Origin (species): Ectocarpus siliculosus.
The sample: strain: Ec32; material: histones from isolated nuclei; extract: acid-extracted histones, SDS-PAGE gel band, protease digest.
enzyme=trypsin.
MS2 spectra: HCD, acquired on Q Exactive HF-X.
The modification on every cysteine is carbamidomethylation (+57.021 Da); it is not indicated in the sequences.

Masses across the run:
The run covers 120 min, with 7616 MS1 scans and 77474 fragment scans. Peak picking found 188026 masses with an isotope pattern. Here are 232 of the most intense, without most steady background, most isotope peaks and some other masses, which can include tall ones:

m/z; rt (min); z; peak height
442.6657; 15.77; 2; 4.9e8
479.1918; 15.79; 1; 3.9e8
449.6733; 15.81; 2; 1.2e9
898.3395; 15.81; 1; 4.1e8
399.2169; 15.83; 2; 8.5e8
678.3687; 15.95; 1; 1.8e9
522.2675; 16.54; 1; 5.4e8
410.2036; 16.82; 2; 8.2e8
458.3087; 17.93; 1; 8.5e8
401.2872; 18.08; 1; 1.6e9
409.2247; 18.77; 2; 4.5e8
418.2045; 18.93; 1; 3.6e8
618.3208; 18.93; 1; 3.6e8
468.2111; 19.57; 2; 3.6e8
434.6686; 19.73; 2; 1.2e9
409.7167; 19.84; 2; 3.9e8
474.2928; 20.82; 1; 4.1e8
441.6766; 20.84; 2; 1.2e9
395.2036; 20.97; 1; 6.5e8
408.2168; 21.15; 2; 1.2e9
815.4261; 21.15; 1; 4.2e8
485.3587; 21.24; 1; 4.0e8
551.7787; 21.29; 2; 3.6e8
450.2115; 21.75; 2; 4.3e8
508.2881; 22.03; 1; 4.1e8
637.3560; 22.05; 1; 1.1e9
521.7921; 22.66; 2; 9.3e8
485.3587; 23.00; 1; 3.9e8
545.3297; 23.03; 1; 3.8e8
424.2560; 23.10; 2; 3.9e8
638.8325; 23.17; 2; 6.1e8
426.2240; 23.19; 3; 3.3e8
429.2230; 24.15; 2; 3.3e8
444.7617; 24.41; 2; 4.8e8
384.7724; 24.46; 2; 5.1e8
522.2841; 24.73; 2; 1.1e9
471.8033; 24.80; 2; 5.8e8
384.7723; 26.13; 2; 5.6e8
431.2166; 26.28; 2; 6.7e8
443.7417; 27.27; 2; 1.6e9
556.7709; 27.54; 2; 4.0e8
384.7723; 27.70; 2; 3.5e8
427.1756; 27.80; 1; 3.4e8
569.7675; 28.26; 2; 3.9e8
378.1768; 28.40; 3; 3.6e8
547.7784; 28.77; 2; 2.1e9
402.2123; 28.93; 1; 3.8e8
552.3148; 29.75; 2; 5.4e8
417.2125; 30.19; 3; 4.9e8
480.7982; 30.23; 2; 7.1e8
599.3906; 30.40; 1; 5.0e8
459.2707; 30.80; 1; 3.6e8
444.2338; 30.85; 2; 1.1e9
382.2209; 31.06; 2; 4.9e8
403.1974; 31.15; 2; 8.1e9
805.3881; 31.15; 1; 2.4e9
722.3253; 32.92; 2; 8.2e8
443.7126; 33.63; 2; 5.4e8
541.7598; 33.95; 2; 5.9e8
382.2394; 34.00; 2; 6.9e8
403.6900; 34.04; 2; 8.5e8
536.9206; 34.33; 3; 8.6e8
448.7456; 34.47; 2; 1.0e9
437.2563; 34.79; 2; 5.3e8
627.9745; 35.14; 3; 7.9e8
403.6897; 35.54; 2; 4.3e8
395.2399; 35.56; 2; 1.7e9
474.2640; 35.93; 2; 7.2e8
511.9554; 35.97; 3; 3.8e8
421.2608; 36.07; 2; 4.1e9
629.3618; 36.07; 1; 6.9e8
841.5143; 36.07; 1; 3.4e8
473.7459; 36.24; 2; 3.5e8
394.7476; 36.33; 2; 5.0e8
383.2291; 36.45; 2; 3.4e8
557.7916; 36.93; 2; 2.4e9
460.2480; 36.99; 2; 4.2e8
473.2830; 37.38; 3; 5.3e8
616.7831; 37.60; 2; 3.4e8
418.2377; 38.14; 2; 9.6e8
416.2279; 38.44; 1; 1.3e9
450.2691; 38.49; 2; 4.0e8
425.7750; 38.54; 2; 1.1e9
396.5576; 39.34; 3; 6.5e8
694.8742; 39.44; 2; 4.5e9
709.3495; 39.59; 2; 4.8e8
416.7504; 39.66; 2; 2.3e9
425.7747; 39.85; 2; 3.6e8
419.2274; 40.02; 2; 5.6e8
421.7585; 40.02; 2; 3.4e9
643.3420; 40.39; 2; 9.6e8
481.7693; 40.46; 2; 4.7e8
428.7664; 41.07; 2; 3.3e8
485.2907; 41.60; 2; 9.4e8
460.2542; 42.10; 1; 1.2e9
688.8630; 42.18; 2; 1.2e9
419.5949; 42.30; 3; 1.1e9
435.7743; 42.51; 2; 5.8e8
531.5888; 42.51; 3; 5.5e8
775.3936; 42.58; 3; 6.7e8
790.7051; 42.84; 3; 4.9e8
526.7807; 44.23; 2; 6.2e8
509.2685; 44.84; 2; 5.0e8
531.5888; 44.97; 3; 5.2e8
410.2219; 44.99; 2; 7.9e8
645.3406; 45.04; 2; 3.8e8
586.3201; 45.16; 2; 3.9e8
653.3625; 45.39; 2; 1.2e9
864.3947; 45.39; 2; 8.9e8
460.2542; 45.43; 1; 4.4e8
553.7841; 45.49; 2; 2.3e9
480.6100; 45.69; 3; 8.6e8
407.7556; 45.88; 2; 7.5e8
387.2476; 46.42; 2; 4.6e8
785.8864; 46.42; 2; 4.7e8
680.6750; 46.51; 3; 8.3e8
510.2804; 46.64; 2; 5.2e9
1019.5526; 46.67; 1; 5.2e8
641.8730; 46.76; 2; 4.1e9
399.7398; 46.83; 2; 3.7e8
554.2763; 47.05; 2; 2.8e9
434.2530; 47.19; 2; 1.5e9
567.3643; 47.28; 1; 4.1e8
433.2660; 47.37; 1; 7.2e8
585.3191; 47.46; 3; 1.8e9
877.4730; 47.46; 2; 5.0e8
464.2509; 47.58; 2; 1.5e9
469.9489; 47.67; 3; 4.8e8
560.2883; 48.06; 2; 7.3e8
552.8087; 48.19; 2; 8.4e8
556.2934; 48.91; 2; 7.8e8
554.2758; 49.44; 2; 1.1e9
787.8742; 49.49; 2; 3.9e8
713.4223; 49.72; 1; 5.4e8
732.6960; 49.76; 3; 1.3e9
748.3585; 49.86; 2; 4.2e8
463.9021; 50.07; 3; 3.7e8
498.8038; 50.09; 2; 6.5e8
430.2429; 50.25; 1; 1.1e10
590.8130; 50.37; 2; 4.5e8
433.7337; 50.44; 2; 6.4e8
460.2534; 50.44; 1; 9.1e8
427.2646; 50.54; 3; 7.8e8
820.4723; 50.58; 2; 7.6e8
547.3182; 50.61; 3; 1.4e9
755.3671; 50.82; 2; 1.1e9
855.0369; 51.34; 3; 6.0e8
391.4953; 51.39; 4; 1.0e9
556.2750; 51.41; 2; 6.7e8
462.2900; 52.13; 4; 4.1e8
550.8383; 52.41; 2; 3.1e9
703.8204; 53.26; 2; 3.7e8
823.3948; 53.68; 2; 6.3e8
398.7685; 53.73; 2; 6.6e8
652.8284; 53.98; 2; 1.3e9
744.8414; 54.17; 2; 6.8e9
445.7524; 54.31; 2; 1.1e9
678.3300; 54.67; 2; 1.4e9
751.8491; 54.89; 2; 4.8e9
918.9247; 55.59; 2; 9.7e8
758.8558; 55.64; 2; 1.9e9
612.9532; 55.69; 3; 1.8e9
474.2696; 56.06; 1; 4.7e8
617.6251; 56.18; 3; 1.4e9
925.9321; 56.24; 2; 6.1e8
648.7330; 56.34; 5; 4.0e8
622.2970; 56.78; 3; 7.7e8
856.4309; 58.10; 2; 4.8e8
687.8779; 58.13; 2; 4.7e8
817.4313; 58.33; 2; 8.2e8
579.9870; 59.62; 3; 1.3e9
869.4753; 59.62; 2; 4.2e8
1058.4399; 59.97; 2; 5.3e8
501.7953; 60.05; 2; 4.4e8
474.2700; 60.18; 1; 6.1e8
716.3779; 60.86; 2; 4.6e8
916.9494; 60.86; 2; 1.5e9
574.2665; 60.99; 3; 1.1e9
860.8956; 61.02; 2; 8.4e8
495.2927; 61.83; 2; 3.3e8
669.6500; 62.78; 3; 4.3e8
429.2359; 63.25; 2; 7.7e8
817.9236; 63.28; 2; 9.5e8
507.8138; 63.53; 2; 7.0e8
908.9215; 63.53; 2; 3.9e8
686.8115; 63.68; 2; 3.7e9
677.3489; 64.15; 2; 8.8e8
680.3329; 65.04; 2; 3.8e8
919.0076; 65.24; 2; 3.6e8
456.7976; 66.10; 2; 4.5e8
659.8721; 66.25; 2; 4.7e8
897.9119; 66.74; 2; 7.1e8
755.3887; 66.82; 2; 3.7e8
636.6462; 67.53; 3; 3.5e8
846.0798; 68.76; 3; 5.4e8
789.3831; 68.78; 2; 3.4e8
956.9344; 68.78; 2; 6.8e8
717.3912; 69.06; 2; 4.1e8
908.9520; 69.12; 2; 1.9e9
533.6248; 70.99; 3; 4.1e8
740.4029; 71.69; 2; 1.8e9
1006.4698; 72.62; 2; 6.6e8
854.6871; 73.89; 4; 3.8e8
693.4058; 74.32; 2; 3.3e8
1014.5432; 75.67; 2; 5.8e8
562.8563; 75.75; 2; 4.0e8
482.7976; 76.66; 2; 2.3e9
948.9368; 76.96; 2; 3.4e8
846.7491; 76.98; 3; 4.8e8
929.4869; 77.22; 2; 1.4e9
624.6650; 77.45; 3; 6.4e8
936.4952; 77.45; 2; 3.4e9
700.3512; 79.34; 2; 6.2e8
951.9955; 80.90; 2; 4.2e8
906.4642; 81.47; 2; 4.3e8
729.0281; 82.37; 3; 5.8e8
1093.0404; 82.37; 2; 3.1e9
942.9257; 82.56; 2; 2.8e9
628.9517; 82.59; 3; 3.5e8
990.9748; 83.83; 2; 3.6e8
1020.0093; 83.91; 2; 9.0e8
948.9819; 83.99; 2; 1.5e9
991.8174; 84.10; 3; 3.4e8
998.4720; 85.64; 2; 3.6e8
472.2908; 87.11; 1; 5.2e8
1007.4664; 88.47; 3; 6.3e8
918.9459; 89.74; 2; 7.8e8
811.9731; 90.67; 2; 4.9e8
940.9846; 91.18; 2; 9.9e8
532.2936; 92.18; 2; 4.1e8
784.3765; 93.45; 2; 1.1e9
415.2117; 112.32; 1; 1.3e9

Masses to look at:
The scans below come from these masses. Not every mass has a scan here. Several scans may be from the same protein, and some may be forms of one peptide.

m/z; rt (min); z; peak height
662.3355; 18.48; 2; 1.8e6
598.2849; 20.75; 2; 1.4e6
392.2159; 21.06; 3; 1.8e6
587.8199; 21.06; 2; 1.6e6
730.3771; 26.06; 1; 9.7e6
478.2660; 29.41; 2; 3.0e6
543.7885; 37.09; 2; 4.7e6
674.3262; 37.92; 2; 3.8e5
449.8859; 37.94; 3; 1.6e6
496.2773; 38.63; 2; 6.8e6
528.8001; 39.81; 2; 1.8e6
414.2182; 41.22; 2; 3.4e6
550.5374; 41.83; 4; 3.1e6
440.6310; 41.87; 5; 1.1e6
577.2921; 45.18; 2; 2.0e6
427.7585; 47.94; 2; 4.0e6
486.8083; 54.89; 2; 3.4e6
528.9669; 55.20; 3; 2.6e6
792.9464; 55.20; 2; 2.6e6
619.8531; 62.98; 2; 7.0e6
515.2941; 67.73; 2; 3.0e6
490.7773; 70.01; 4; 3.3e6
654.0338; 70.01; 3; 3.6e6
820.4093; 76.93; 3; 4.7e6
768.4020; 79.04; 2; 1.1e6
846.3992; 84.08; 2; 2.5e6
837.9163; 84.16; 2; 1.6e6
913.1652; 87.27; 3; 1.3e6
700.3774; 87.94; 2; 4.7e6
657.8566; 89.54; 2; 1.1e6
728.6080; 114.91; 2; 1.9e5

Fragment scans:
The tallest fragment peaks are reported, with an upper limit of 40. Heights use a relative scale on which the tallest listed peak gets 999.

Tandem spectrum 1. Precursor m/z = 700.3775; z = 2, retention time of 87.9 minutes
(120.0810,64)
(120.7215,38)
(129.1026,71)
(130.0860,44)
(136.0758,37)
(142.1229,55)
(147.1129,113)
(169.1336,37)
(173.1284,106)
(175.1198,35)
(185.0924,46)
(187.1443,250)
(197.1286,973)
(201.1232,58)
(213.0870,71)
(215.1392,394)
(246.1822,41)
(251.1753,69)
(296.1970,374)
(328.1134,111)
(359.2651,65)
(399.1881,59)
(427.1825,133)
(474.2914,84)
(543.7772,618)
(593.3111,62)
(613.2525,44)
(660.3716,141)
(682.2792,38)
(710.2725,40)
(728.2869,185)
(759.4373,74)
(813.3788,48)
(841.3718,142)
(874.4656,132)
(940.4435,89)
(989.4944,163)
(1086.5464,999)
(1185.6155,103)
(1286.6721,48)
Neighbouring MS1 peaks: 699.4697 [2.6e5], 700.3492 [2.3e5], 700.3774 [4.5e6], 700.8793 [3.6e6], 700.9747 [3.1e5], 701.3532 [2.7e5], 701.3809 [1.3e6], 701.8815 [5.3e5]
Fragment annotation: 147.1129 is y1 | 246.1822 is y2 | 359.2651 is y3 | 474.2914 is y4 | 660.3716 is y5 | 759.4373 is y6 | 874.4656 is y7 | 989.4944 is y8 | 1086.5464 is y9 | 543.7772 is y9 2+ | 1185.6155 is y10 | 593.3111 is y10 2+ | 1286.6721 is y11 | 215.1392 is b2 | 129.1026 is y1-H2O | 130.0860 is y1-NH3 | 197.1286 is b2-H2O | 296.1970 is b3-H2O | 187.1443 is a2 | 173.1284 is internal TV-CO | 185.0924 is internal PD-CO | 201.1232 is internal TV | 213.0870 is internal PD | 328.1134 is internal PDD | 427.1825 is internal VPDD | 728.2869 is internal PDDVWD
Proposed sequence: ITVPDDVWDLVK
Confidence in the match: 0.99
Lower-ranked matches: n/a

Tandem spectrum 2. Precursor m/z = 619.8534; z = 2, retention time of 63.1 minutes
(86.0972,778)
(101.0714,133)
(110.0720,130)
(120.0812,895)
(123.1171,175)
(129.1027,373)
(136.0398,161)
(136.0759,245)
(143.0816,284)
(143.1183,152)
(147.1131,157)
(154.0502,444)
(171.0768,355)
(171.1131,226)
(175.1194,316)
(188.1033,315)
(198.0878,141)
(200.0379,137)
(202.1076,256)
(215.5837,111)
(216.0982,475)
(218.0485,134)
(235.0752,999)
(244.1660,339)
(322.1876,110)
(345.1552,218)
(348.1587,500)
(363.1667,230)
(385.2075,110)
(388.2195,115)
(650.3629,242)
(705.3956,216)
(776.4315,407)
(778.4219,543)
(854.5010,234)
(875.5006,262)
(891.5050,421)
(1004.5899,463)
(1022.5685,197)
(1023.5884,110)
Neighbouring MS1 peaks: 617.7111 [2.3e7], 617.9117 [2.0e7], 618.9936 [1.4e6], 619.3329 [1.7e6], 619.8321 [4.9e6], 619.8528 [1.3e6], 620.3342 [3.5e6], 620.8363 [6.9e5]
Fragment annotation: 147.1131 is y1 | 244.1660 is y2 | 854.5010 is y8 | 171.1131 is b2 | 385.2075 is b4 | 129.1027 is y1-H2O | 143.1183 is a2 | 86.0972 is L/I immonium
Proposed sequence: LGVDPAILSEPK
Confidence in the match: 0.90
Lower-ranked matches: n/a

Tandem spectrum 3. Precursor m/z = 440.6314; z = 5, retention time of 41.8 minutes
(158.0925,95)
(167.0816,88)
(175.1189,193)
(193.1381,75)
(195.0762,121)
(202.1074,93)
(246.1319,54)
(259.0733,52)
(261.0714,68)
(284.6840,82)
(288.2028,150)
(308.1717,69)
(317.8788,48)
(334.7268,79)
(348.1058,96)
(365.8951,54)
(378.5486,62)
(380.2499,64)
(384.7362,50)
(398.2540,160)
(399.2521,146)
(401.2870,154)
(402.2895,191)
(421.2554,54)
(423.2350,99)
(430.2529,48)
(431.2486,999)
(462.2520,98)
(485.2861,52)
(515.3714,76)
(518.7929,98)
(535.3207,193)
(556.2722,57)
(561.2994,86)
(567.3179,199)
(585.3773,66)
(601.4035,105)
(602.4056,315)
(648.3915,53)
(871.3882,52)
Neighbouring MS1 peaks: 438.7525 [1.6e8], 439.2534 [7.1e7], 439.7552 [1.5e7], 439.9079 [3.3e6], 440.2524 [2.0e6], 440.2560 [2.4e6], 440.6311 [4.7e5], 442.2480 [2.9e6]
Fragment annotation: 175.1189 is y1 | 561.2994 is y5 | 308.1717 is b3 | 421.2554 is b4 | 158.0925 is y1-NH3
Proposed sequence: LHGLLGIDRNDAEPHSVEAR
Confidence in the match: 0.60
Lower-ranked matches: something else (confidence 0.40)

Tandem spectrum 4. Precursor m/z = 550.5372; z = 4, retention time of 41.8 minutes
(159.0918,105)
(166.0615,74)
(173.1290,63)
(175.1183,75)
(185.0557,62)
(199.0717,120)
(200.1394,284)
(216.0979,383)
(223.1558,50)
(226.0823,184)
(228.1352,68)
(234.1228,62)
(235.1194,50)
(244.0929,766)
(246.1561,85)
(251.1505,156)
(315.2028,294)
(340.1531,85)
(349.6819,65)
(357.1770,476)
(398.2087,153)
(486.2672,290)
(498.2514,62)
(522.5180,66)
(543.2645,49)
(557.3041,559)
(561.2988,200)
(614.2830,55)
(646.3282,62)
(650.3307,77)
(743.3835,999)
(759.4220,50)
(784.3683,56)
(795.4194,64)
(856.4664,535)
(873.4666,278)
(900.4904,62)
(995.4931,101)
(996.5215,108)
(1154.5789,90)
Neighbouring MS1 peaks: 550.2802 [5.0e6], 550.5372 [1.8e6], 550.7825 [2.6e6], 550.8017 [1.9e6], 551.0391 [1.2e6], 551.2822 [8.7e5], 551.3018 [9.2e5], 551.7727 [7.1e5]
Fragment annotation: 175.1183 is y1 | 246.1561 is y2 | 561.2988 is y5 | 349.6819 is y6 2+ | 795.4194 is y7 | 398.2087 is y7 2+ | 995.4931 is y9 | 498.2514 is y9 2+ | 650.3307 is y18 3+ | 251.1505 is b2 | 223.1558 is a2
Proposed sequence: LHGLLGIDRNDAEPHSVEAR
Confidence in the match: 0.90
Lower-ranked matches: n/a
Likely also present: NELWAGNPAK [z=2] - 244.0929 is b2 | 315.2028 is y3 | 357.1770 is b3 | 486.2672 is y5 | 557.3041 is y6 | 743.3835 is y7 | 856.4664 is y8

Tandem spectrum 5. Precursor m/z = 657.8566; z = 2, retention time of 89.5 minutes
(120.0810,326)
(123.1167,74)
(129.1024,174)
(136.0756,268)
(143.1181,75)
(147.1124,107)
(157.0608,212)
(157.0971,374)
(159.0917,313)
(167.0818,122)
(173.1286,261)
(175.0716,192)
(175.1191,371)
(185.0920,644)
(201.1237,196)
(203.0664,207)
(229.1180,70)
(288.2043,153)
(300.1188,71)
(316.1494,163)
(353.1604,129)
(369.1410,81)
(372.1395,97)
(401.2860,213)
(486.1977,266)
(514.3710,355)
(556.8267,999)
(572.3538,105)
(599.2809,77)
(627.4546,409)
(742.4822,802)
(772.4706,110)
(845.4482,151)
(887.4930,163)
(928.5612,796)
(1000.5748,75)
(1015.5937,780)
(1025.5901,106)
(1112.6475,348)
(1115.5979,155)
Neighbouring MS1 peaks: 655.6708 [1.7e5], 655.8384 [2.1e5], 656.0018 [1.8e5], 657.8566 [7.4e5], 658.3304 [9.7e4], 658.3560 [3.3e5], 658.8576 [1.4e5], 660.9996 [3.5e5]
Fragment annotation: 175.1191 is y1 | 288.2043 is y2 | 401.2860 is y3 | 514.3710 is y4 | 627.4546 is y5 | 742.4822 is y6 | 928.5612 is y7 | 1015.5937 is y8 | 1112.6475 is y9 | 556.8267 is y9 2+ | 203.0664 is b2 | 300.1188 is b3 | 369.1410 is b4-H2O | 175.0716 is a2 | 157.0971 is internal PS-CO | 167.0818 is internal PS-H2O | 185.0920 is internal PS | 201.1237 is internal DI-CO | 229.1180 is internal DI | 486.1977 is internal DPSW | 599.2809 is internal PSWDI | 159.0917 is W immonium
Proposed sequence: SDPSWDILLLR
Confidence in the match: 0.99
Lower-ranked matches: n/a

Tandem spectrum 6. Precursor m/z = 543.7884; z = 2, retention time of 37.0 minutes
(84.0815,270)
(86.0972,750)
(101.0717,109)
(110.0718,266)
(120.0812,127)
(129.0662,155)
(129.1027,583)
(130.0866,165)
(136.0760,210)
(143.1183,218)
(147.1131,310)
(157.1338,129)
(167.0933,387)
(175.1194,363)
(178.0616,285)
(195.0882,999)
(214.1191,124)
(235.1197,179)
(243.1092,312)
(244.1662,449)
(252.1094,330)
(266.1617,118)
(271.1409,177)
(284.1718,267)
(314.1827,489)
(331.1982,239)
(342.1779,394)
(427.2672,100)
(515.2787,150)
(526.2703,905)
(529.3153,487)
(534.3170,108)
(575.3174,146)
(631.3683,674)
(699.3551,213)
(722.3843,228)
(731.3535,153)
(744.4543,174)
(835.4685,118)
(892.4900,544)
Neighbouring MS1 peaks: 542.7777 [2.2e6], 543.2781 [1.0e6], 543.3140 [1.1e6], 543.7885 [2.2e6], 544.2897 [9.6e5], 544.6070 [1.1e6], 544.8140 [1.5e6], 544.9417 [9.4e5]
Fragment annotation: 175.1194 is y1 | 575.3174 is y5 | 722.3843 is y6 | 835.4685 is y7 | 892.4900 is y8 | 515.2787 is y9 2+ | 195.0882 is b2 | 252.1094 is b3 | 167.0933 is a2 | 86.0972 is L/I immonium | 110.0718 is H immonium | 120.0812 is F immonium
Proposed sequence: GHGLFTVAER
Confidence in the match: 0.99
Lower-ranked matches: n/a

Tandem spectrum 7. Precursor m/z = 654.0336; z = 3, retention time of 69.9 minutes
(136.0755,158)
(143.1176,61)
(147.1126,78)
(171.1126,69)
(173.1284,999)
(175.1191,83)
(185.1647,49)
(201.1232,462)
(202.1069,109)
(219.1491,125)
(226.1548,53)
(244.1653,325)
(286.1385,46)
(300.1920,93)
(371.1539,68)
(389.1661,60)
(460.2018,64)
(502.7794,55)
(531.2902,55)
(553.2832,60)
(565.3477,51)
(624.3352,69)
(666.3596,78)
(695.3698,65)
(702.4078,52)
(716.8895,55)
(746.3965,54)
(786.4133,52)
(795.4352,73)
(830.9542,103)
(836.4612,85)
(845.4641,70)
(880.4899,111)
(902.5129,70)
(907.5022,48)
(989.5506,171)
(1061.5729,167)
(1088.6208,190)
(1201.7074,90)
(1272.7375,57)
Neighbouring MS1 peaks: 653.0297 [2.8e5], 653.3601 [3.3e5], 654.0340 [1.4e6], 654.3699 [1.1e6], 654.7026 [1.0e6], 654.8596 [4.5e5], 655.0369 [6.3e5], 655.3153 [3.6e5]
Fragment annotation: 147.1126 is y1 | 244.1653 is y2 | 565.3477 is y5 | 702.4078 is y6 | 902.5129 is y8 | 989.5506 is y9 | 1088.6208 is y10 | 1201.7074 is y11 | 1272.7375 is y12 | 795.4352 is y15 2+ | 830.9542 is y16 2+ | 880.4899 is y17 2+ | 201.1232 is b2 | 300.1920 is b3 | 907.5022 is b18 2+ | 226.1548 is y2-H2O | 173.1284 is a2 | 143.1176 is internal VA-CO | 171.1126 is internal VA | 286.1385 is internal VAD | 389.1661 is internal ADTT
Proposed sequence: SIVADTTAIVSSLHHALPK
Confidence in the match: 0.99
Lower-ranked matches: n/a

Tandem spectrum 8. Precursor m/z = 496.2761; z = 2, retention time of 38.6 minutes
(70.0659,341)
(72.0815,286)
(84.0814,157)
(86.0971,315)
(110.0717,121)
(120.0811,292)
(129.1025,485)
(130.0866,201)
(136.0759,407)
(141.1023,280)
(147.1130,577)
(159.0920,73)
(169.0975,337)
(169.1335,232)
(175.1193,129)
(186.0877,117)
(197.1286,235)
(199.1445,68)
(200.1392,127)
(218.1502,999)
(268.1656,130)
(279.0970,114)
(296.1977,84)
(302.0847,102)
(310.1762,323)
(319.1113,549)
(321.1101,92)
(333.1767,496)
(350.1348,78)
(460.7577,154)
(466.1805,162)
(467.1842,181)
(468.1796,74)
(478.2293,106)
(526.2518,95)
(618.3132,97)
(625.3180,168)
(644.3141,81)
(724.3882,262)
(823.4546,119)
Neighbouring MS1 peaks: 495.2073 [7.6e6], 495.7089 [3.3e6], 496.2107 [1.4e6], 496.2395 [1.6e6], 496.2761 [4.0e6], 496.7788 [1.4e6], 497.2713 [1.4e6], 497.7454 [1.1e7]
Fragment annotation: 147.1130 is y1 | 310.1762 is y2 | 526.2518 is y4 | 625.3180 is y5 | 724.3882 is y6 | 823.4546 is y7 | 460.7577 is y8 2+ | 169.0975 is b2 | 268.1656 is b3 | 129.1025 is y1-H2O | 130.0866 is y1-NH3 | 141.1023 is a2 | 296.1977 is internal PVV | 70.0659 is P immonium | 72.0815 is V immonium | 84.0814 is K-NH3 immonium | 136.0759 is Y immonium
Proposed sequence: APVVVTDYK
Confidence in the match: 0.99
Lower-ranked matches: n/a

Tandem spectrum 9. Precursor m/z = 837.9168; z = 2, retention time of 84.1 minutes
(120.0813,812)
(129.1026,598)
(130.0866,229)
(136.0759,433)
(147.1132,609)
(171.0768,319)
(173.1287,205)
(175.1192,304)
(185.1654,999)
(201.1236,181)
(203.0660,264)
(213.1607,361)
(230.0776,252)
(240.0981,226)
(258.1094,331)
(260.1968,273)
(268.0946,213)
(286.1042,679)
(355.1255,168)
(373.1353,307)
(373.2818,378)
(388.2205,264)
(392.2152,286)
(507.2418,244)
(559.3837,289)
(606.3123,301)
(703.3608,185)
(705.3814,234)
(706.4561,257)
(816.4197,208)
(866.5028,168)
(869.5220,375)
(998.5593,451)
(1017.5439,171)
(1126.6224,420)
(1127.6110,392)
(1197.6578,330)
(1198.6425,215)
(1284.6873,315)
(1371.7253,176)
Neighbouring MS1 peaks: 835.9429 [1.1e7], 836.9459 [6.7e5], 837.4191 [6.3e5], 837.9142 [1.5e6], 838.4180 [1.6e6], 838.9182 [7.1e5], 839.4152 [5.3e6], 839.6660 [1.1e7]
Fragment annotation: 147.1132 is y1 | 260.1968 is y2 | 373.2818 is y3 | 559.3837 is y5 | 706.4561 is y6 | 869.5220 is y7 | 998.5593 is y8 | 1126.6224 is y9 | 1197.6578 is y10 | 1284.6873 is y11 | 1371.7253 is y12 | 203.0660 is b2 | 129.1026 is y1-H2O | 130.0866 is y1-NH3 | 286.1042 is b3-H2O | 373.1353 is b4-H2O | 185.1654 is internal VL-CO | 213.1607 is internal VL | 240.0981 is internal QE-H2O | 258.1094 is internal QE | 120.0813 is F immonium | 136.0759 is Y immonium
Proposed sequence: DSTSSAQEYFSVLIK
Confidence in the match: 0.99
Lower-ranked matches: n/a

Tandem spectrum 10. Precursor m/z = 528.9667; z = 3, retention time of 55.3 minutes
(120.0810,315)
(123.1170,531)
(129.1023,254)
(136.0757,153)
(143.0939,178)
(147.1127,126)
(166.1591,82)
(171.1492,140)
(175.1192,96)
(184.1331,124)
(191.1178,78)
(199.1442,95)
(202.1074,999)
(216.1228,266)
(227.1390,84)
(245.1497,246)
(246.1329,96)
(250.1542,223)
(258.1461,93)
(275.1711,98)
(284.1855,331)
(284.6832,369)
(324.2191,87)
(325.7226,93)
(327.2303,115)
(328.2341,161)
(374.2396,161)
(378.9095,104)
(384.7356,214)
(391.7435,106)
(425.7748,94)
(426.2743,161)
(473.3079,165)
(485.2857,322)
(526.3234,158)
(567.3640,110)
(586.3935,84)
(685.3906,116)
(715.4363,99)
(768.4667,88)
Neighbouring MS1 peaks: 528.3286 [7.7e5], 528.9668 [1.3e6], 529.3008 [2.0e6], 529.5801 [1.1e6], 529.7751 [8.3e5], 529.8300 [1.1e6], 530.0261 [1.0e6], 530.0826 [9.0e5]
Fragment annotation: 147.1127 is y1 | 275.1711 is y2 | 374.2396 is y3 | 473.3079 is y4 | 586.3935 is y5 | 715.4363 is y6 | 129.1023 is y1-H2O | 258.1461 is y2-NH3
Proposed sequence: IKEEQLEELVVQK
Confidence in the match: 0.90
Lower-ranked matches: n/a

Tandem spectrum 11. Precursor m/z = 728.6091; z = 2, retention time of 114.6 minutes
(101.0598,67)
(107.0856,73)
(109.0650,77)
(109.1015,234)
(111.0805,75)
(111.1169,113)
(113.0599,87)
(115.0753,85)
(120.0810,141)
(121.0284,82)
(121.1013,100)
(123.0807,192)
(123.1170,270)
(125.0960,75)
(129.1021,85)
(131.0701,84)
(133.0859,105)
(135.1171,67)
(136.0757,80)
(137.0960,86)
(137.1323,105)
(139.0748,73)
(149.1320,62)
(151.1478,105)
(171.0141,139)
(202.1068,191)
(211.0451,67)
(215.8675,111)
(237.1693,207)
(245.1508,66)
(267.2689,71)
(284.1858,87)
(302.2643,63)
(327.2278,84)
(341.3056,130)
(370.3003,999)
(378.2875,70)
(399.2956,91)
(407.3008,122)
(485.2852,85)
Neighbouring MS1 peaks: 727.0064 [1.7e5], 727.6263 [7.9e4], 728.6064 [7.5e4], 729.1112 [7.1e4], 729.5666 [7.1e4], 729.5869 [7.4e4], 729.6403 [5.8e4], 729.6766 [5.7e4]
Fragment annotation: no ion series assigned
Proposed sequence: no confident match

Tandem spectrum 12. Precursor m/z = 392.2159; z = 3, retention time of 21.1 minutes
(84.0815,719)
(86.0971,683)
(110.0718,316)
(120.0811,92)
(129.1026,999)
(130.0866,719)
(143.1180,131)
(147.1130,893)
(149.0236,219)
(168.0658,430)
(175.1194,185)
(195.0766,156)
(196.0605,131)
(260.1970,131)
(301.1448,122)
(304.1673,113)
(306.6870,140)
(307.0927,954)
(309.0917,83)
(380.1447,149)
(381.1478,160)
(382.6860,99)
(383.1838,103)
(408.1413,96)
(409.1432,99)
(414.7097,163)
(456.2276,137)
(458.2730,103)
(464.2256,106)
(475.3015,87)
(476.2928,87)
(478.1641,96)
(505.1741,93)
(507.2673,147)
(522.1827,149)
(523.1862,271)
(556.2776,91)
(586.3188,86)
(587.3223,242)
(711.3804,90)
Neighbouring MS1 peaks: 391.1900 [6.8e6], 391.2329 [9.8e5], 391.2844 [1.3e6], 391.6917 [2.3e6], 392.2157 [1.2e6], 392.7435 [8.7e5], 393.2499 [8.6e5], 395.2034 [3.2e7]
Fragment annotation: 147.1130 is y1 | 464.2256 is b4 | 301.1448 is b5 2+ | 414.7097 is b7 2+ | 129.1026 is y1-H2O | 130.0866 is y1-NH3 | 456.2276 is b8-H2O 2+ | 84.0815 is K-NH3 immonium | 86.0971 is L/I immonium | 110.0718 is H immonium
Proposed sequence: RGSYHLNTVK
Confidence in the match: 0.90
Lower-ranked matches: n/a

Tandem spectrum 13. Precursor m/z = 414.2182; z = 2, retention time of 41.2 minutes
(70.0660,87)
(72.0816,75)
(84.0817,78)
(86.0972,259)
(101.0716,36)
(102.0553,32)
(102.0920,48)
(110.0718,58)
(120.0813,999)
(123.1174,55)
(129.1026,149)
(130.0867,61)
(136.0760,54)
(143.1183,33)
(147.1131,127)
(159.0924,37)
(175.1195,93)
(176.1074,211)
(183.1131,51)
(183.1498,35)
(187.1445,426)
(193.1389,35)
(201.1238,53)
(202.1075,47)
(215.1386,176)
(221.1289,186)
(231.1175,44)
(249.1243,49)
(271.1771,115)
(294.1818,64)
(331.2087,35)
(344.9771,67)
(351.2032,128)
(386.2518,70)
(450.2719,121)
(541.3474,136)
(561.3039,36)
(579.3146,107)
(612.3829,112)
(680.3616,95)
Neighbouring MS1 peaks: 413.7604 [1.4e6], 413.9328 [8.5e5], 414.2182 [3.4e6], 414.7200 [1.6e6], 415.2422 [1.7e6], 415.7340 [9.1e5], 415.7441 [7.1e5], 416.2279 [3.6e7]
Fragment annotation: 147.1131 is y1 | 294.1818 is y2 | 351.2032 is y3 | 450.2719 is y4 | 579.3146 is y5 | 680.3616 is y6 | 249.1243 is b2 | 129.1026 is y1-H2O | 130.0867 is y1-NH3 | 561.3039 is y5-H2O | 221.1289 is a2 | 72.0816 is V immonium | 84.0817 is K-NH3 immonium | 102.0553 is E immonium | 120.0813 is F immonium
Proposed sequence: FTEVGFK
Confidence in the match: 0.99
Lower-ranked matches: n/a

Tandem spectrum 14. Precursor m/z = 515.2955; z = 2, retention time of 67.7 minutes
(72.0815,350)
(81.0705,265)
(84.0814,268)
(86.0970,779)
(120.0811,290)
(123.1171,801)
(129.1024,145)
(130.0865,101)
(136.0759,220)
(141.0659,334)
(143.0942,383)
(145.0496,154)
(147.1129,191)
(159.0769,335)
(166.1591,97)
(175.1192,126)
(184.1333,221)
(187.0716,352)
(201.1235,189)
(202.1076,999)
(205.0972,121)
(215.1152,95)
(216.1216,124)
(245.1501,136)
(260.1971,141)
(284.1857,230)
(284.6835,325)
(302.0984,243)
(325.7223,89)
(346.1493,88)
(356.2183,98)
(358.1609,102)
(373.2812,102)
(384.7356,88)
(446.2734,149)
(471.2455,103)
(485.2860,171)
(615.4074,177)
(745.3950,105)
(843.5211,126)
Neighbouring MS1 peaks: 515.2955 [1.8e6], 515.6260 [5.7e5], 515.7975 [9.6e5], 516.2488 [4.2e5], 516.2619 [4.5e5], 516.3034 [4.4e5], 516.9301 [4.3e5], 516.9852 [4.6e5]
Fragment annotation: 147.1129 is y1 | 260.1971 is y2 | 373.2812 is y3 | 615.4074 is y5 | 843.5211 is y7 | 187.0716 is b2 | 302.0984 is b3 | 129.1024 is y1-H2O | 130.0865 is y1-NH3 | 159.0769 is a2 | 356.2183 is internal IQ[Deamidated]I | 358.1609 is internal DIQ[Deamidated] | 471.2455 is internal DIQ[Deamidated]I | 84.0814 is K-NH3 immonium | 86.0970 is L/I immonium
Proposed sequence: ADDIQ[Deamidated]ILLK
Confidence in the match: 0.98
Lower-ranked matches: n/a

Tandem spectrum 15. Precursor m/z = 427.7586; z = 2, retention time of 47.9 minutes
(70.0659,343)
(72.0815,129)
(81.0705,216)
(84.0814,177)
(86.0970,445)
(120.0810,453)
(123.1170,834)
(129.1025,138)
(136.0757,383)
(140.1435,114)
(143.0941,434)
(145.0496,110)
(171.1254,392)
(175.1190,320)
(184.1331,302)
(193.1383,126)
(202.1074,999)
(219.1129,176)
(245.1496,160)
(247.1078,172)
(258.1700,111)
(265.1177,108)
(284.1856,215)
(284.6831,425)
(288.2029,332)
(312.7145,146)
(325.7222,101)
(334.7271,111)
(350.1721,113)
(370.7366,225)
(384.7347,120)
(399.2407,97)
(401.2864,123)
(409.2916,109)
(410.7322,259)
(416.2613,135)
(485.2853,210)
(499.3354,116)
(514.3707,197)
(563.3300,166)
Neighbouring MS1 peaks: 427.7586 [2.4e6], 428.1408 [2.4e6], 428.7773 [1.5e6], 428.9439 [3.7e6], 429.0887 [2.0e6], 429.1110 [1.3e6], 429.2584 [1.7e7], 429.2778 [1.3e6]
Fragment annotation: 175.1190 is y1 | 288.2029 is y2 | 401.2864 is y3 | 514.3707 is y4 | 370.7366 is y6 2+ | 70.0659 is P immonium | 86.0970 is L/I immonium
Proposed sequence: NPELLLR
Confidence in the match: 0.80
Lower-ranked matches: something else (confidence 0.20)

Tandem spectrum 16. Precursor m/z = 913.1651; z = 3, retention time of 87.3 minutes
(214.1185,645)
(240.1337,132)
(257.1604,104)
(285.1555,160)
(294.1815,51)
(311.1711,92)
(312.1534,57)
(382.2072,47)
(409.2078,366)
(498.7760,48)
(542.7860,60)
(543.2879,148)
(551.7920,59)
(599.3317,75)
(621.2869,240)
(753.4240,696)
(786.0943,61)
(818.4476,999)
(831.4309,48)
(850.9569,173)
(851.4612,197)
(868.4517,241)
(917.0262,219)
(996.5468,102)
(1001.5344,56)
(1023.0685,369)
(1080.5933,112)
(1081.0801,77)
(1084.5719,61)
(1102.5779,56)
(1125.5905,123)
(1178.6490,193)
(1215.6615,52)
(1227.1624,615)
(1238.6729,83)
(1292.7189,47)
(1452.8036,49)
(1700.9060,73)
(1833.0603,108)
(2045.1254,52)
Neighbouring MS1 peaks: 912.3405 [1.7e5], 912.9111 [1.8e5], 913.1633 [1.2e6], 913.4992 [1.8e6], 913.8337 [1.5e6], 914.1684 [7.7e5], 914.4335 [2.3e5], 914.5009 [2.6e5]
Fragment annotation: 543.2879 is y5 | 753.4240 is y7 | 868.4517 is y8 | 996.5468 is y9 | 498.7760 is y9 2+ | 1125.5905 is y10 | 1238.6729 is y11 | 1452.8036 is y13 | 1833.0603 is y17 | 917.0262 is y17 2+ | 2045.1254 is y19 | 1023.0685 is y19 2+ | 1178.6490 is y22 2+ | 1227.1624 is y23 2+ | 214.1185 is b3 | 285.1555 is b4 | 382.2072 is b5 | 257.1604 is a4 | 240.1337 is internal AAP | 294.1815 is internal PPV | 311.1711 is internal AAAP | 312.1534 is internal PVD | 409.2078 is internal PPVD | 621.2869 is internal PPVDPD
Proposed sequence: AAAAPPVDPDPLGLTLLEKDPLPEAAR
Confidence in the match: 0.99
Lower-ranked matches: n/a

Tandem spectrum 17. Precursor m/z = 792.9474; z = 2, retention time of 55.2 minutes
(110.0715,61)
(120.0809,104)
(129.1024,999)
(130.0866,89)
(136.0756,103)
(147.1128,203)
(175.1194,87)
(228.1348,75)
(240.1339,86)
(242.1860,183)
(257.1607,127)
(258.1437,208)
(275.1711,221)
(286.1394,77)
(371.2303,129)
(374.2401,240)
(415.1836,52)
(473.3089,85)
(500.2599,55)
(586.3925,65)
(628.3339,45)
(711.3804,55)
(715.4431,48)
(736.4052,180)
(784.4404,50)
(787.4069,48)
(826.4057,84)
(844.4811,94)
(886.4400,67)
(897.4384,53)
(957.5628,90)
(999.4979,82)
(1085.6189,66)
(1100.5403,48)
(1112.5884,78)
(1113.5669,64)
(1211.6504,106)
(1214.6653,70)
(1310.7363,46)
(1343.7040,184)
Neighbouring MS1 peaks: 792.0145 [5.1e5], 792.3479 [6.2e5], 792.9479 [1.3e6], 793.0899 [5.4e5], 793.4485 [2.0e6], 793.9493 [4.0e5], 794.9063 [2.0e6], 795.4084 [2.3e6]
Same neutral mass as scan 10, at another charge and at about the same time. The peaks in common include scan 10's y1, y2, y3, y4, y5 and y6.
Fragment annotation: 147.1128 is y1 | 275.1711 is y2 | 374.2401 is y3 | 473.3089 is y4 | 586.3925 is y5 | 715.4431 is y6 | 844.4811 is y7 | 957.5628 is y8 | 1085.6189 is y9 | 1214.6653 is y10 | 1343.7040 is y11 | 736.4052 is y12 2+ | 242.1860 is b2 | 371.2303 is b3 | 628.3339 is b5 | 999.4979 is b8 | 500.2599 is b8 2+ | 1112.5884 is b9 | 1211.6504 is b10 | 1310.7363 is b11 | 129.1024 is y1-H2O | 130.0866 is y1-NH3 | 257.1607 is y2-H2O | 258.1437 is y2-NH3 | 711.3804 is b12-NH3 2+ | 784.4404 is precursor-NH3 2+ | 228.1348 is internal VQ
Proposed sequence: IKEEQLEELVVQK
Confidence in the match: 0.99
Lower-ranked matches: n/a

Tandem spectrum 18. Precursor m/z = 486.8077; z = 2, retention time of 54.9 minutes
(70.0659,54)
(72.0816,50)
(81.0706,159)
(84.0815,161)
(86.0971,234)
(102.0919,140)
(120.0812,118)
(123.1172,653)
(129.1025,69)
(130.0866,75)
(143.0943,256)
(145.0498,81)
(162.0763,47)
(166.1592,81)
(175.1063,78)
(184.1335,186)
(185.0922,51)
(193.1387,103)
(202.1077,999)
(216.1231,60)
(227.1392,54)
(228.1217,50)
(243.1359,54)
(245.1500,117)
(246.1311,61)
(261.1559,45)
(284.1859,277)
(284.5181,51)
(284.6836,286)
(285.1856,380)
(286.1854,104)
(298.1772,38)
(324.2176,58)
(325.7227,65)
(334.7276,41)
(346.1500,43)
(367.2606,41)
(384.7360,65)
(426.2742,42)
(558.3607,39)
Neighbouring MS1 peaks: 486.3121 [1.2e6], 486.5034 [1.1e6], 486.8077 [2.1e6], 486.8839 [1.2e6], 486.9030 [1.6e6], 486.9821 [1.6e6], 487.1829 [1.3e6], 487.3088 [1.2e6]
Fragment annotation: 261.1559 is y2 | 558.3607 is y5 | 129.1025 is y1-H2O | 130.0866 is y1-NH3 | 185.0922 is b2-H2O | 298.1772 is b3-H2O | 175.1063 is a2 | 72.0816 is V immonium | 84.0815 is K-NH3 immonium | 86.0971 is L/I immonium
Proposed sequence: TTLVLALNK
Confidence in the match: 0.90
Lower-ranked matches: n/a

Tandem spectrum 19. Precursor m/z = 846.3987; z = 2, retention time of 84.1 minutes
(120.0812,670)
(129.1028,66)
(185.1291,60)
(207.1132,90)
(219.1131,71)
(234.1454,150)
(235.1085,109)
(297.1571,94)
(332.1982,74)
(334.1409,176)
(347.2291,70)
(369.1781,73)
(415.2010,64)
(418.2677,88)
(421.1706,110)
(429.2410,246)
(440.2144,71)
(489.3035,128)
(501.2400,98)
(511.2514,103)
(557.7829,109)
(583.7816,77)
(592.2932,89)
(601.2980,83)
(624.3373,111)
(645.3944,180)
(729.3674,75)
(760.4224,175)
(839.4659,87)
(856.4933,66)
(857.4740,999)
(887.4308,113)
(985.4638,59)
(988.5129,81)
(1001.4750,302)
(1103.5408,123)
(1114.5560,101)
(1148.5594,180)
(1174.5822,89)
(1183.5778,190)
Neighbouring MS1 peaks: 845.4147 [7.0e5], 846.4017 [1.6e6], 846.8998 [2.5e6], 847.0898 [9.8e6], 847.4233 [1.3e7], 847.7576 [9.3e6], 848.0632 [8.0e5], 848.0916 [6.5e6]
Fragment annotation: 185.1291 is b2 | 332.1982 is b3 | 120.0812 is F immonium
Proposed sequence: LAFFANSLFM[Oxidation]DM[Oxidation]PR
Confidence in the match: 0.45
Lower-ranked matches: STEAAREAAAREGCGR (confidence 0.05); something else (confidence 0.50)

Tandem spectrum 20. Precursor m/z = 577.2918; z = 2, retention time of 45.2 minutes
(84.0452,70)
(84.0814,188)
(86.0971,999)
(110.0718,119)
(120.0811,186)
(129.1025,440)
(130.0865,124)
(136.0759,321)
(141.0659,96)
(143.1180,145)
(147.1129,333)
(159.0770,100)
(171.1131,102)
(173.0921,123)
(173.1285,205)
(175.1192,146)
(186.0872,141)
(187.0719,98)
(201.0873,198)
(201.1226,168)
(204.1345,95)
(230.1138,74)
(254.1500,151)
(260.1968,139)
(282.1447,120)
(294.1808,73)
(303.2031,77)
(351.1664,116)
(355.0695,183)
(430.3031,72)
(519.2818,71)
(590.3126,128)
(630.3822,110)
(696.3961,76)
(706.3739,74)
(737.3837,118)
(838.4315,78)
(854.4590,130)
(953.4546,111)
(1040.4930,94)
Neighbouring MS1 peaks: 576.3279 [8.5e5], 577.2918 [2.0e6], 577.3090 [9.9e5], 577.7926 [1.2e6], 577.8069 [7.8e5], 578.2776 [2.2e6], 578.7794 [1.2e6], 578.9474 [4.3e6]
Fragment annotation: 147.1129 is y1 | 204.1345 is y2 | 303.2031 is y3 | 519.2818 is y5 | 590.3126 is y6 | 737.3837 is y7 | 838.4315 is y8 | 953.4546 is y9 | 1040.4930 is y10 | 201.1226 is b2 | 129.1025 is y1-H2O | 130.0865 is y1-NH3 | 173.1285 is a2 | 141.0659 is internal AS-H2O | 159.0770 is internal AS | 84.0452 is E-H2O immonium | 84.0814 is K-NH3 immonium | 86.0971 is L/I immonium | 120.0811 is F immonium
Proposed sequence: LSDTFASEVGK
Confidence in the match: 0.99
Lower-ranked matches: n/a

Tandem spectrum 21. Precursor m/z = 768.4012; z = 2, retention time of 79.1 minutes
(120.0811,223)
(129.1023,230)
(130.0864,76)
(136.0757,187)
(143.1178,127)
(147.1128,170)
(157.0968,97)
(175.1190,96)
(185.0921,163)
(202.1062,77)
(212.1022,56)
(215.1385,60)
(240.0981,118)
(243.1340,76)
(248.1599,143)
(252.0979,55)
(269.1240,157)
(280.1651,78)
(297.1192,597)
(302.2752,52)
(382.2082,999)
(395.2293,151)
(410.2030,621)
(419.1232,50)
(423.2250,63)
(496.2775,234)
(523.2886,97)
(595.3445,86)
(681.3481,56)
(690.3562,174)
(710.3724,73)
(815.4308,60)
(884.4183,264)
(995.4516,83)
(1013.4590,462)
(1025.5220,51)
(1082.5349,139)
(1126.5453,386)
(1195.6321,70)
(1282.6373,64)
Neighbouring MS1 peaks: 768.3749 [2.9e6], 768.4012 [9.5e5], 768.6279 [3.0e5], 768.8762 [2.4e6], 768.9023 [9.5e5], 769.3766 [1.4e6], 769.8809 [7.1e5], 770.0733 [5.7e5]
Fragment annotation: 147.1128 is y1 | 423.2250 is y3 | 1025.5220 is y9 | 1082.5349 is y10 | 1195.6321 is y11 | 1282.6373 is y12 | 690.3562 is y13 2+ | 157.0968 is b2 | 130.0864 is y1-NH3 | 681.3481 is y13-H2O 2+ | 129.1023 is a2 | 120.0811 is F immonium
Proposed sequence: GVPSLGTDLSSVFEK
Confidence in the match: 0.99
Lower-ranked matches: n/a

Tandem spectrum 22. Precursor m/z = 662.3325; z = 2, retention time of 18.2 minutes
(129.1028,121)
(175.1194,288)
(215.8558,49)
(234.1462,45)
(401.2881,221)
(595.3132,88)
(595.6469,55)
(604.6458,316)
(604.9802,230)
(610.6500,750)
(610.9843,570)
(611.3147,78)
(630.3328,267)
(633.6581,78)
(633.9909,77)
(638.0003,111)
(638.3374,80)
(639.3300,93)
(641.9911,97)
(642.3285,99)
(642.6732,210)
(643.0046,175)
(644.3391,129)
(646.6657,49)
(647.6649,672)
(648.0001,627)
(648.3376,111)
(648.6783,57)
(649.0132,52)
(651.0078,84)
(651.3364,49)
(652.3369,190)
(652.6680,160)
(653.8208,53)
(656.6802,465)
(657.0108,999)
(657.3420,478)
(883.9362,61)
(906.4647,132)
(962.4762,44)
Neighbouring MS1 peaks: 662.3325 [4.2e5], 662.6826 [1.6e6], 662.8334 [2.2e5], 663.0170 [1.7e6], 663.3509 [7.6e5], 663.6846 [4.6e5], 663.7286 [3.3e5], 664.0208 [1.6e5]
Fragment annotation: 234.1462 is y2 | 129.1028 is y1-H2O | 644.3391 is y6-CH4SO | 630.3328 is precursor-CH4SO 2+ | 653.8208 is precursor-NH3 2+
Proposed sequence: KGITSEQQAM[Oxidation]SK
Confidence in the match: 0.60
Lower-ranked matches: something else (confidence 0.40)

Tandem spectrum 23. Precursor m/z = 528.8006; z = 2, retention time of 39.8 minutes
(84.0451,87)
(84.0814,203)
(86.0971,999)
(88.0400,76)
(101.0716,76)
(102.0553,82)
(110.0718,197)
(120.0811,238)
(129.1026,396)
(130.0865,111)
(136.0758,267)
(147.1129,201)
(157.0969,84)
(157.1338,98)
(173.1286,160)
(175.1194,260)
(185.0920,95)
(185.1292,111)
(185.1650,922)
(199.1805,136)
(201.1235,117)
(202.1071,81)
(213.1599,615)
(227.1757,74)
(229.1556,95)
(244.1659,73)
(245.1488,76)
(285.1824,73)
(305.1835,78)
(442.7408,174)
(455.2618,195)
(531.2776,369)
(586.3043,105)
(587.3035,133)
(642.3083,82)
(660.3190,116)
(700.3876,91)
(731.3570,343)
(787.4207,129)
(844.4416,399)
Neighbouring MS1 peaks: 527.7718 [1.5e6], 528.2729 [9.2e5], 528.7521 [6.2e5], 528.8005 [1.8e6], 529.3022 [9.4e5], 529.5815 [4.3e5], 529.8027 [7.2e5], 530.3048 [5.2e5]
Fragment annotation: 147.1129 is y1 | 305.1835 is y3 | 531.2776 is y5 | 660.3190 is y6 | 731.3570 is y7 | 844.4416 is y8 | 213.1599 is b2 | 129.1026 is y1-H2O | 130.0865 is y1-NH3 | 201.1235 is y2-NH3 | 642.3083 is y6-H2O | 185.1650 is a2 | 157.1338 is internal LA-CO | 185.1292 is internal LA | 199.1805 is internal LL-CO | 227.1757 is internal LL | 84.0451 is E-H2O immonium | 84.0814 is K-NH3 immonium | 86.0971 is L/I immonium | 102.0553 is E immonium
Proposed sequence: VLLAEPESAK
Confidence in the match: 0.99
Lower-ranked matches: n/a

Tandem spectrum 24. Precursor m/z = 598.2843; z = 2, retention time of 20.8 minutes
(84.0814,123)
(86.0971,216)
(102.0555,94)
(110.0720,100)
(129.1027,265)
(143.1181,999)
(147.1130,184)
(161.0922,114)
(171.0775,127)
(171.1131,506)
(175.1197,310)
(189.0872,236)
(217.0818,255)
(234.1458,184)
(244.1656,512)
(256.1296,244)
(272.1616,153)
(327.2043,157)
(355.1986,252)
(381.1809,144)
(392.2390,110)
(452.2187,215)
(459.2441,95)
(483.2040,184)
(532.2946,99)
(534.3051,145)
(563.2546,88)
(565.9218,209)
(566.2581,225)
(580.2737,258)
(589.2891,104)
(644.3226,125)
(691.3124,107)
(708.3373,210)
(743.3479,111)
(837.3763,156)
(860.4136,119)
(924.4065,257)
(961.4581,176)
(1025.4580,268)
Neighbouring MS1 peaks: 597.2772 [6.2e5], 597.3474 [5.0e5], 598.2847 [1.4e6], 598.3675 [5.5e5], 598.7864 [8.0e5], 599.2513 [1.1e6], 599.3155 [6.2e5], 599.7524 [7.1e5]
Fragment annotation: 147.1130 is y1 | 234.1458 is y2 | 381.1809 is y3 | 452.2187 is y4 | 580.2737 is y5 | 708.3373 is y6 | 837.3763 is y7 | 924.4065 is y8 | 1025.4580 is y9 | 171.1131 is b2 | 272.1616 is b3 | 129.1027 is y1-H2O | 563.2546 is y5-NH3 | 691.3124 is y6-NH3 | 860.4136 is y8-CH4SO | 961.4581 is y9-CH4SO | 143.1181 is a2 | 244.1656 is a3 | 589.2891 is precursor-H2O 2+ | 161.0922 is internal TS-CO | 171.0775 is internal TS-H2O | 189.0872 is internal TS | 217.0818 is internal SE | 84.0814 is K-NH3 immonium | 86.0971 is L/I immonium | 102.0555 is E immonium
Proposed sequence: GITSEQQAM[Oxidation]SK
Confidence in the match: 0.99
Lower-ranked matches: n/a

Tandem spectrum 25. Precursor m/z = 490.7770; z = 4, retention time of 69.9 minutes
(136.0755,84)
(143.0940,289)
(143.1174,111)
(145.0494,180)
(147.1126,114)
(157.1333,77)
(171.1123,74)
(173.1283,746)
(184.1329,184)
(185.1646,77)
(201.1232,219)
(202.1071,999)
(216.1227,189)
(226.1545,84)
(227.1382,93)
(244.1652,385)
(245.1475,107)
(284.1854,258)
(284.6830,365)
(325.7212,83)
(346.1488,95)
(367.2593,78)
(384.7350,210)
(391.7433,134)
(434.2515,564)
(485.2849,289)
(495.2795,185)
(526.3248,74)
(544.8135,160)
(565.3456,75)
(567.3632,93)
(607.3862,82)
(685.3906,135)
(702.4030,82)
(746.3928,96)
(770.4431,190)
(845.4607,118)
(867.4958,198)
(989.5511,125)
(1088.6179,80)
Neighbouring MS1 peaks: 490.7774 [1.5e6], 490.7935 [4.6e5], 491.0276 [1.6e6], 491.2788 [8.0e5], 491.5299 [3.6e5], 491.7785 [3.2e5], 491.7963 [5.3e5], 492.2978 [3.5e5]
Same neutral mass as scan 7, in a different charge state and at about the same time. Recurring here: that scan's b2, y1, y2, y5, y6, y9 and y10.
Fragment annotation: 147.1126 is y1 | 244.1652 is y2 | 565.3456 is y5 | 702.4030 is y6 | 989.5511 is y9 | 495.2795 is y9 2+ | 1088.6179 is y10 | 544.8135 is y10 2+ | 201.1232 is b2 | 226.1545 is y2-H2O | 227.1382 is y2-NH3 | 173.1283 is a2
Proposed sequence: SIVADTTAIVSSLHHALPK
Confidence in the match: 0.90
Lower-ranked matches: n/a

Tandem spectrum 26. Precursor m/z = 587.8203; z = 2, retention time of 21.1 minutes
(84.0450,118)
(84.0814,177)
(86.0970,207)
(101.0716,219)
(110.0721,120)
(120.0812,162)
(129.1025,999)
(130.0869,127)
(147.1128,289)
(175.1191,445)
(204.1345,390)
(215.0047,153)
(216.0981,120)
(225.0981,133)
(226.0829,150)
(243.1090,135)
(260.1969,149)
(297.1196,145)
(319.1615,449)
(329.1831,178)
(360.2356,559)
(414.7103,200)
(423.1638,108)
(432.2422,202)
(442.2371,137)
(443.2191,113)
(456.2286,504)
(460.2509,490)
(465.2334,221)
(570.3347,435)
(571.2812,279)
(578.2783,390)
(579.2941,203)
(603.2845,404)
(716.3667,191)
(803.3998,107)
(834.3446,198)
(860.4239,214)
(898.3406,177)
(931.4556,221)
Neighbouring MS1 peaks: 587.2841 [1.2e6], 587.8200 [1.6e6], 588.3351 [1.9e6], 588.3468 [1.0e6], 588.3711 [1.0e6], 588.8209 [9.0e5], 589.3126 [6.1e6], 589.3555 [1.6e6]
Fragment annotation: 147.1128 is y1 | 414.7103 is b7 2+ | 465.2334 is b8 2+ | 129.1025 is y1-H2O | 130.0869 is y1-NH3 | 456.2286 is b8-H2O 2+ | 84.0814 is K-NH3 immonium | 86.0970 is L/I immonium | 110.0721 is H immonium
Proposed sequence: RGSYHLNTVK
Confidence in the match: 0.90
Lower-ranked matches: n/a
Likely also present: QNAGSLGNQER [z=2] - 175.1191 is y1 | 243.1090 is b2 | 571.2812 is b6 | 603.2845 is y5 | 716.3667 is y6 | 803.3998 is y7 | 860.4239 is y8 | 931.4556 is y9

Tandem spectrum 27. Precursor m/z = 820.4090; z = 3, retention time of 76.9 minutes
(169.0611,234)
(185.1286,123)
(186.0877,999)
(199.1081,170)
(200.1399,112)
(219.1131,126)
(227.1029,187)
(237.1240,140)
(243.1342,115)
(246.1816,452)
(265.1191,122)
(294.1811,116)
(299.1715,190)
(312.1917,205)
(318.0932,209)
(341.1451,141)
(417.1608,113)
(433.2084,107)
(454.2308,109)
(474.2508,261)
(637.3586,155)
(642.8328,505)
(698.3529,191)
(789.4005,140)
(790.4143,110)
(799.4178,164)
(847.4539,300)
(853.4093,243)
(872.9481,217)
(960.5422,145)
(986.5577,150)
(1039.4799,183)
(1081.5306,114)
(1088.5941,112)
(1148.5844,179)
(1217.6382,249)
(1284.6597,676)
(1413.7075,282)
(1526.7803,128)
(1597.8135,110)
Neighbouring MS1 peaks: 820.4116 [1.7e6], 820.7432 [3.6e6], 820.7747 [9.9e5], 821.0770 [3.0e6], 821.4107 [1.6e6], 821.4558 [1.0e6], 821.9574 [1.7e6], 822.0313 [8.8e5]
Fragment annotation: no ion series assigned
Proposed sequence: unassigned

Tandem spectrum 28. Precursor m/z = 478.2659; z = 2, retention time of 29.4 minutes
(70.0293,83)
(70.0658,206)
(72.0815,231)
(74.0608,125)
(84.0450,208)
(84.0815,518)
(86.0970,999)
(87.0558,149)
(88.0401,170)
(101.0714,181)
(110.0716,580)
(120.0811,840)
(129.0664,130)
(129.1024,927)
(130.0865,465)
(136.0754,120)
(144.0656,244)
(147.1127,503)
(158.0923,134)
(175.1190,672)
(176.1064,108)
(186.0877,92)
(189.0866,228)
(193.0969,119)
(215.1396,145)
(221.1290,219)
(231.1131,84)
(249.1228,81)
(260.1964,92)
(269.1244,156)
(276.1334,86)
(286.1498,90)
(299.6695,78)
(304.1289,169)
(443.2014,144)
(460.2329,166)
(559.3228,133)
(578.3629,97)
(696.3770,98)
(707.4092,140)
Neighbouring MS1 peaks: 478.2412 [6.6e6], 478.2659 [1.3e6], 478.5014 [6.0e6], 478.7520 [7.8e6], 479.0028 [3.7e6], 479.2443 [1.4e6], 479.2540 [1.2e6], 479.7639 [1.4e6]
Relative to scan 13, this peptide measures about 128.10 Da heavier. Shared peaks include that scan's b2 and y1. Moved by the same mass: that scan's y4 to 578.3629 (y5 here), y5 to 707.4092 (y6 here).
Fragment annotation: 147.1127 is y1 | 578.3629 is y5 | 707.4092 is y6 | 249.1228 is b2 | 129.1024 is y1-H2O | 130.0865 is y1-NH3 | 231.1131 is b2-H2O | 221.1290 is a2 | 72.0815 is V immonium | 74.0608 is T immonium | 84.0450 is E-H2O immonium | 84.0815 is K-NH3 immonium | 120.0811 is F immonium
Proposed sequence: FTEVGFKK
Confidence in the match: 0.60
Lower-ranked matches: something else (confidence 0.40)

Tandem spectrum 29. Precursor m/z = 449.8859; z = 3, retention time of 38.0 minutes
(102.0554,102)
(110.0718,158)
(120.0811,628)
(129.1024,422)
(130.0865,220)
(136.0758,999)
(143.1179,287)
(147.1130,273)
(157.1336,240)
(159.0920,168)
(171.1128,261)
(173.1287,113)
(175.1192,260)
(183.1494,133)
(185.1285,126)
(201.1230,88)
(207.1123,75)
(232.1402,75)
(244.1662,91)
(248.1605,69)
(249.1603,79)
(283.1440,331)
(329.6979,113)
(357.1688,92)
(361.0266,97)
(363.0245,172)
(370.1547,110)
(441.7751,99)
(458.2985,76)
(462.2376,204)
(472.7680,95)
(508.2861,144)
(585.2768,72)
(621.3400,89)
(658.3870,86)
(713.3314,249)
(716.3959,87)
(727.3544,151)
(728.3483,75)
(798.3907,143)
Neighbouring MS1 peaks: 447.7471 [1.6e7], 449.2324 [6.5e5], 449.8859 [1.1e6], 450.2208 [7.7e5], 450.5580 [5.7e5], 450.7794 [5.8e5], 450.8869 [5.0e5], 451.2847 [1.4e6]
Fragment annotation: 175.1192 is y1 | 232.1402 is y2 | 585.2768 is y5 | 713.3314 is y7 | 357.1688 is y7 2+ | 462.2376 is y9 2+ | 283.1440 is a2 | 143.1179 is internal IG-CO | 171.1128 is internal IG | 102.0554 is E immonium | 110.0718 is H immonium | 120.0811 is F immonium | 136.0758 is Y immonium
Proposed sequence: YFNPIGAHESGR
Confidence in the match: 0.90
Lower-ranked matches: n/a

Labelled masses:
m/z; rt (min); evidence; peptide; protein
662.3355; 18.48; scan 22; KGITSEQQAM[Oxidation]SK (uncertain); 1,3-beta-glucan synthase (D7FY26), if the peptide is right
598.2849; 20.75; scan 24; GITSEQQAM[Oxidation]SK; 1,3-beta-glucan synthase (D7FY26)
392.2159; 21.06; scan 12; RGSYHLNTVK; Uncharacterized protein (D8LR21)
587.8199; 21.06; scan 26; RGSYHLNTVK; Uncharacterized protein (D8LR21)
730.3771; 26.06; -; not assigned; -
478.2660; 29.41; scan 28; FTEVGFKK (uncertain); Uncharacterized protein (D8LR21), if the peptide is right
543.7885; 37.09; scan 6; GHGLFTVAER; Uncharacterized protein (D8LR21)
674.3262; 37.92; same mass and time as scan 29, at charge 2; YFNPIGAHESGR; UDP-glucose
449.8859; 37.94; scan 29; YFNPIGAHESGR; UDP-glucose
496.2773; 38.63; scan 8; APVVVTDYK; Uncharacterized protein (D8LR21)
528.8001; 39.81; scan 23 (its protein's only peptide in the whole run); VLLAEPESAK; Uncharacterized protein (D7G920) (rests on one peptide)
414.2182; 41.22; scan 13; FTEVGFK; Uncharacterized protein (D8LR21)
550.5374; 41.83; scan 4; LHGLLGIDRNDAEPHSVEAR; 1,3-beta-glucan synthase (D7FY26)
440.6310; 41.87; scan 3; LHGLLGIDRNDAEPHSVEAR (uncertain); 1,3-beta-glucan synthase (D7FY26), if the peptide is right
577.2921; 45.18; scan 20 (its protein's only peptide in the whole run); LSDTFASEVGK; DUF92 domain-containing protein (D7G5U0) (rests on one peptide)
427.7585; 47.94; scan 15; NPELLLR (uncertain); Acetyltransferase 1-like (D8LSU9), if the peptide is right
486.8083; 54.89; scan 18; TTLVLALNK; Uncharacterized protein (D8LR21)
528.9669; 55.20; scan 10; IKEEQLEELVVQK; 1,3-beta-glucan synthase (D7FY26)
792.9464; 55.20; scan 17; IKEEQLEELVVQK; 1,3-beta-glucan synthase (D7FY26)
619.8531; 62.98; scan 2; LGVDPAILSEPK; Uncharacterized protein (D8LR21)
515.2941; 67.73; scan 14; ADDIQ[Deamidated]ILLK; 1,3-beta-glucan synthase (D7FY26)
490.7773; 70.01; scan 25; SIVADTTAIVSSLHHALPK; 1,3-beta-glucan synthase (D7FY26)
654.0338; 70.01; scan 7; SIVADTTAIVSSLHHALPK; 1,3-beta-glucan synthase (D7FY26)
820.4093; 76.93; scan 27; not assigned; -
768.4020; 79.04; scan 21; GVPSLGTDLSSVFEK; Acetyltransferase 1-like (D8LSU9)
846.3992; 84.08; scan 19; LAFFANSLFM[Oxidation]DM[Oxidation]PR (only a guess); 1,3-beta-glucan synthase (D7FY26), if the peptide is right
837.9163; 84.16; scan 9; DSTSSAQEYFSVLIK; 1,3-beta-glucan synthase (D7FY26)
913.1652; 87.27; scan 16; AAAAPPVDPDPLGLTLLEKDPLPEAAR; Acetyltransferase 1-like (D8LSU9)
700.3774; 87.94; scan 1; ITVPDDVWDLVK; Uncharacterized protein (D8LR21)
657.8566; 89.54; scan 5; SDPSWDILLLR; UDP-glucose
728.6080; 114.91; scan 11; not assigned; -

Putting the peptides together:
- Scans 1, 2, 6, 8, 12, 13, 18 and 26: 7 peptides of Uncharacterized protein (Esi_0062_0007, D8LR21). These scans cover residues 34-42, 112-123, 150-159, 207-215, 228-237, 283-289 and 291-302 of its 463 residues. Scan 28 may belong here too.
- Scans 4, 7, 9, 10, 14, 17, 24 and 25: 6 peptides of 1,3-beta-glucan synthase (Esi_0338_0032, D7FY26). These scans cover residues 1008-1026, 1104-1123, 1197-1207, 1247-1259, 1280-1288 and 1306-1320 of its 1394 residues. Scans 3, 19 and 22 may belong here too.
- Scans 5 and 29: 2 peptides of UDP-glucose 4-epimerase (UDP-glucose, D7FL43). These scans cover residues 204-226 of its 378 residues.
- Scans 16 and 21: 2 peptides of Acetyltransferase 1-like (Esi_0077_0009, D8LSU9). These scans cover residues 356-370 and 734-760 of its 981 residues. Scan 15 may belong here too.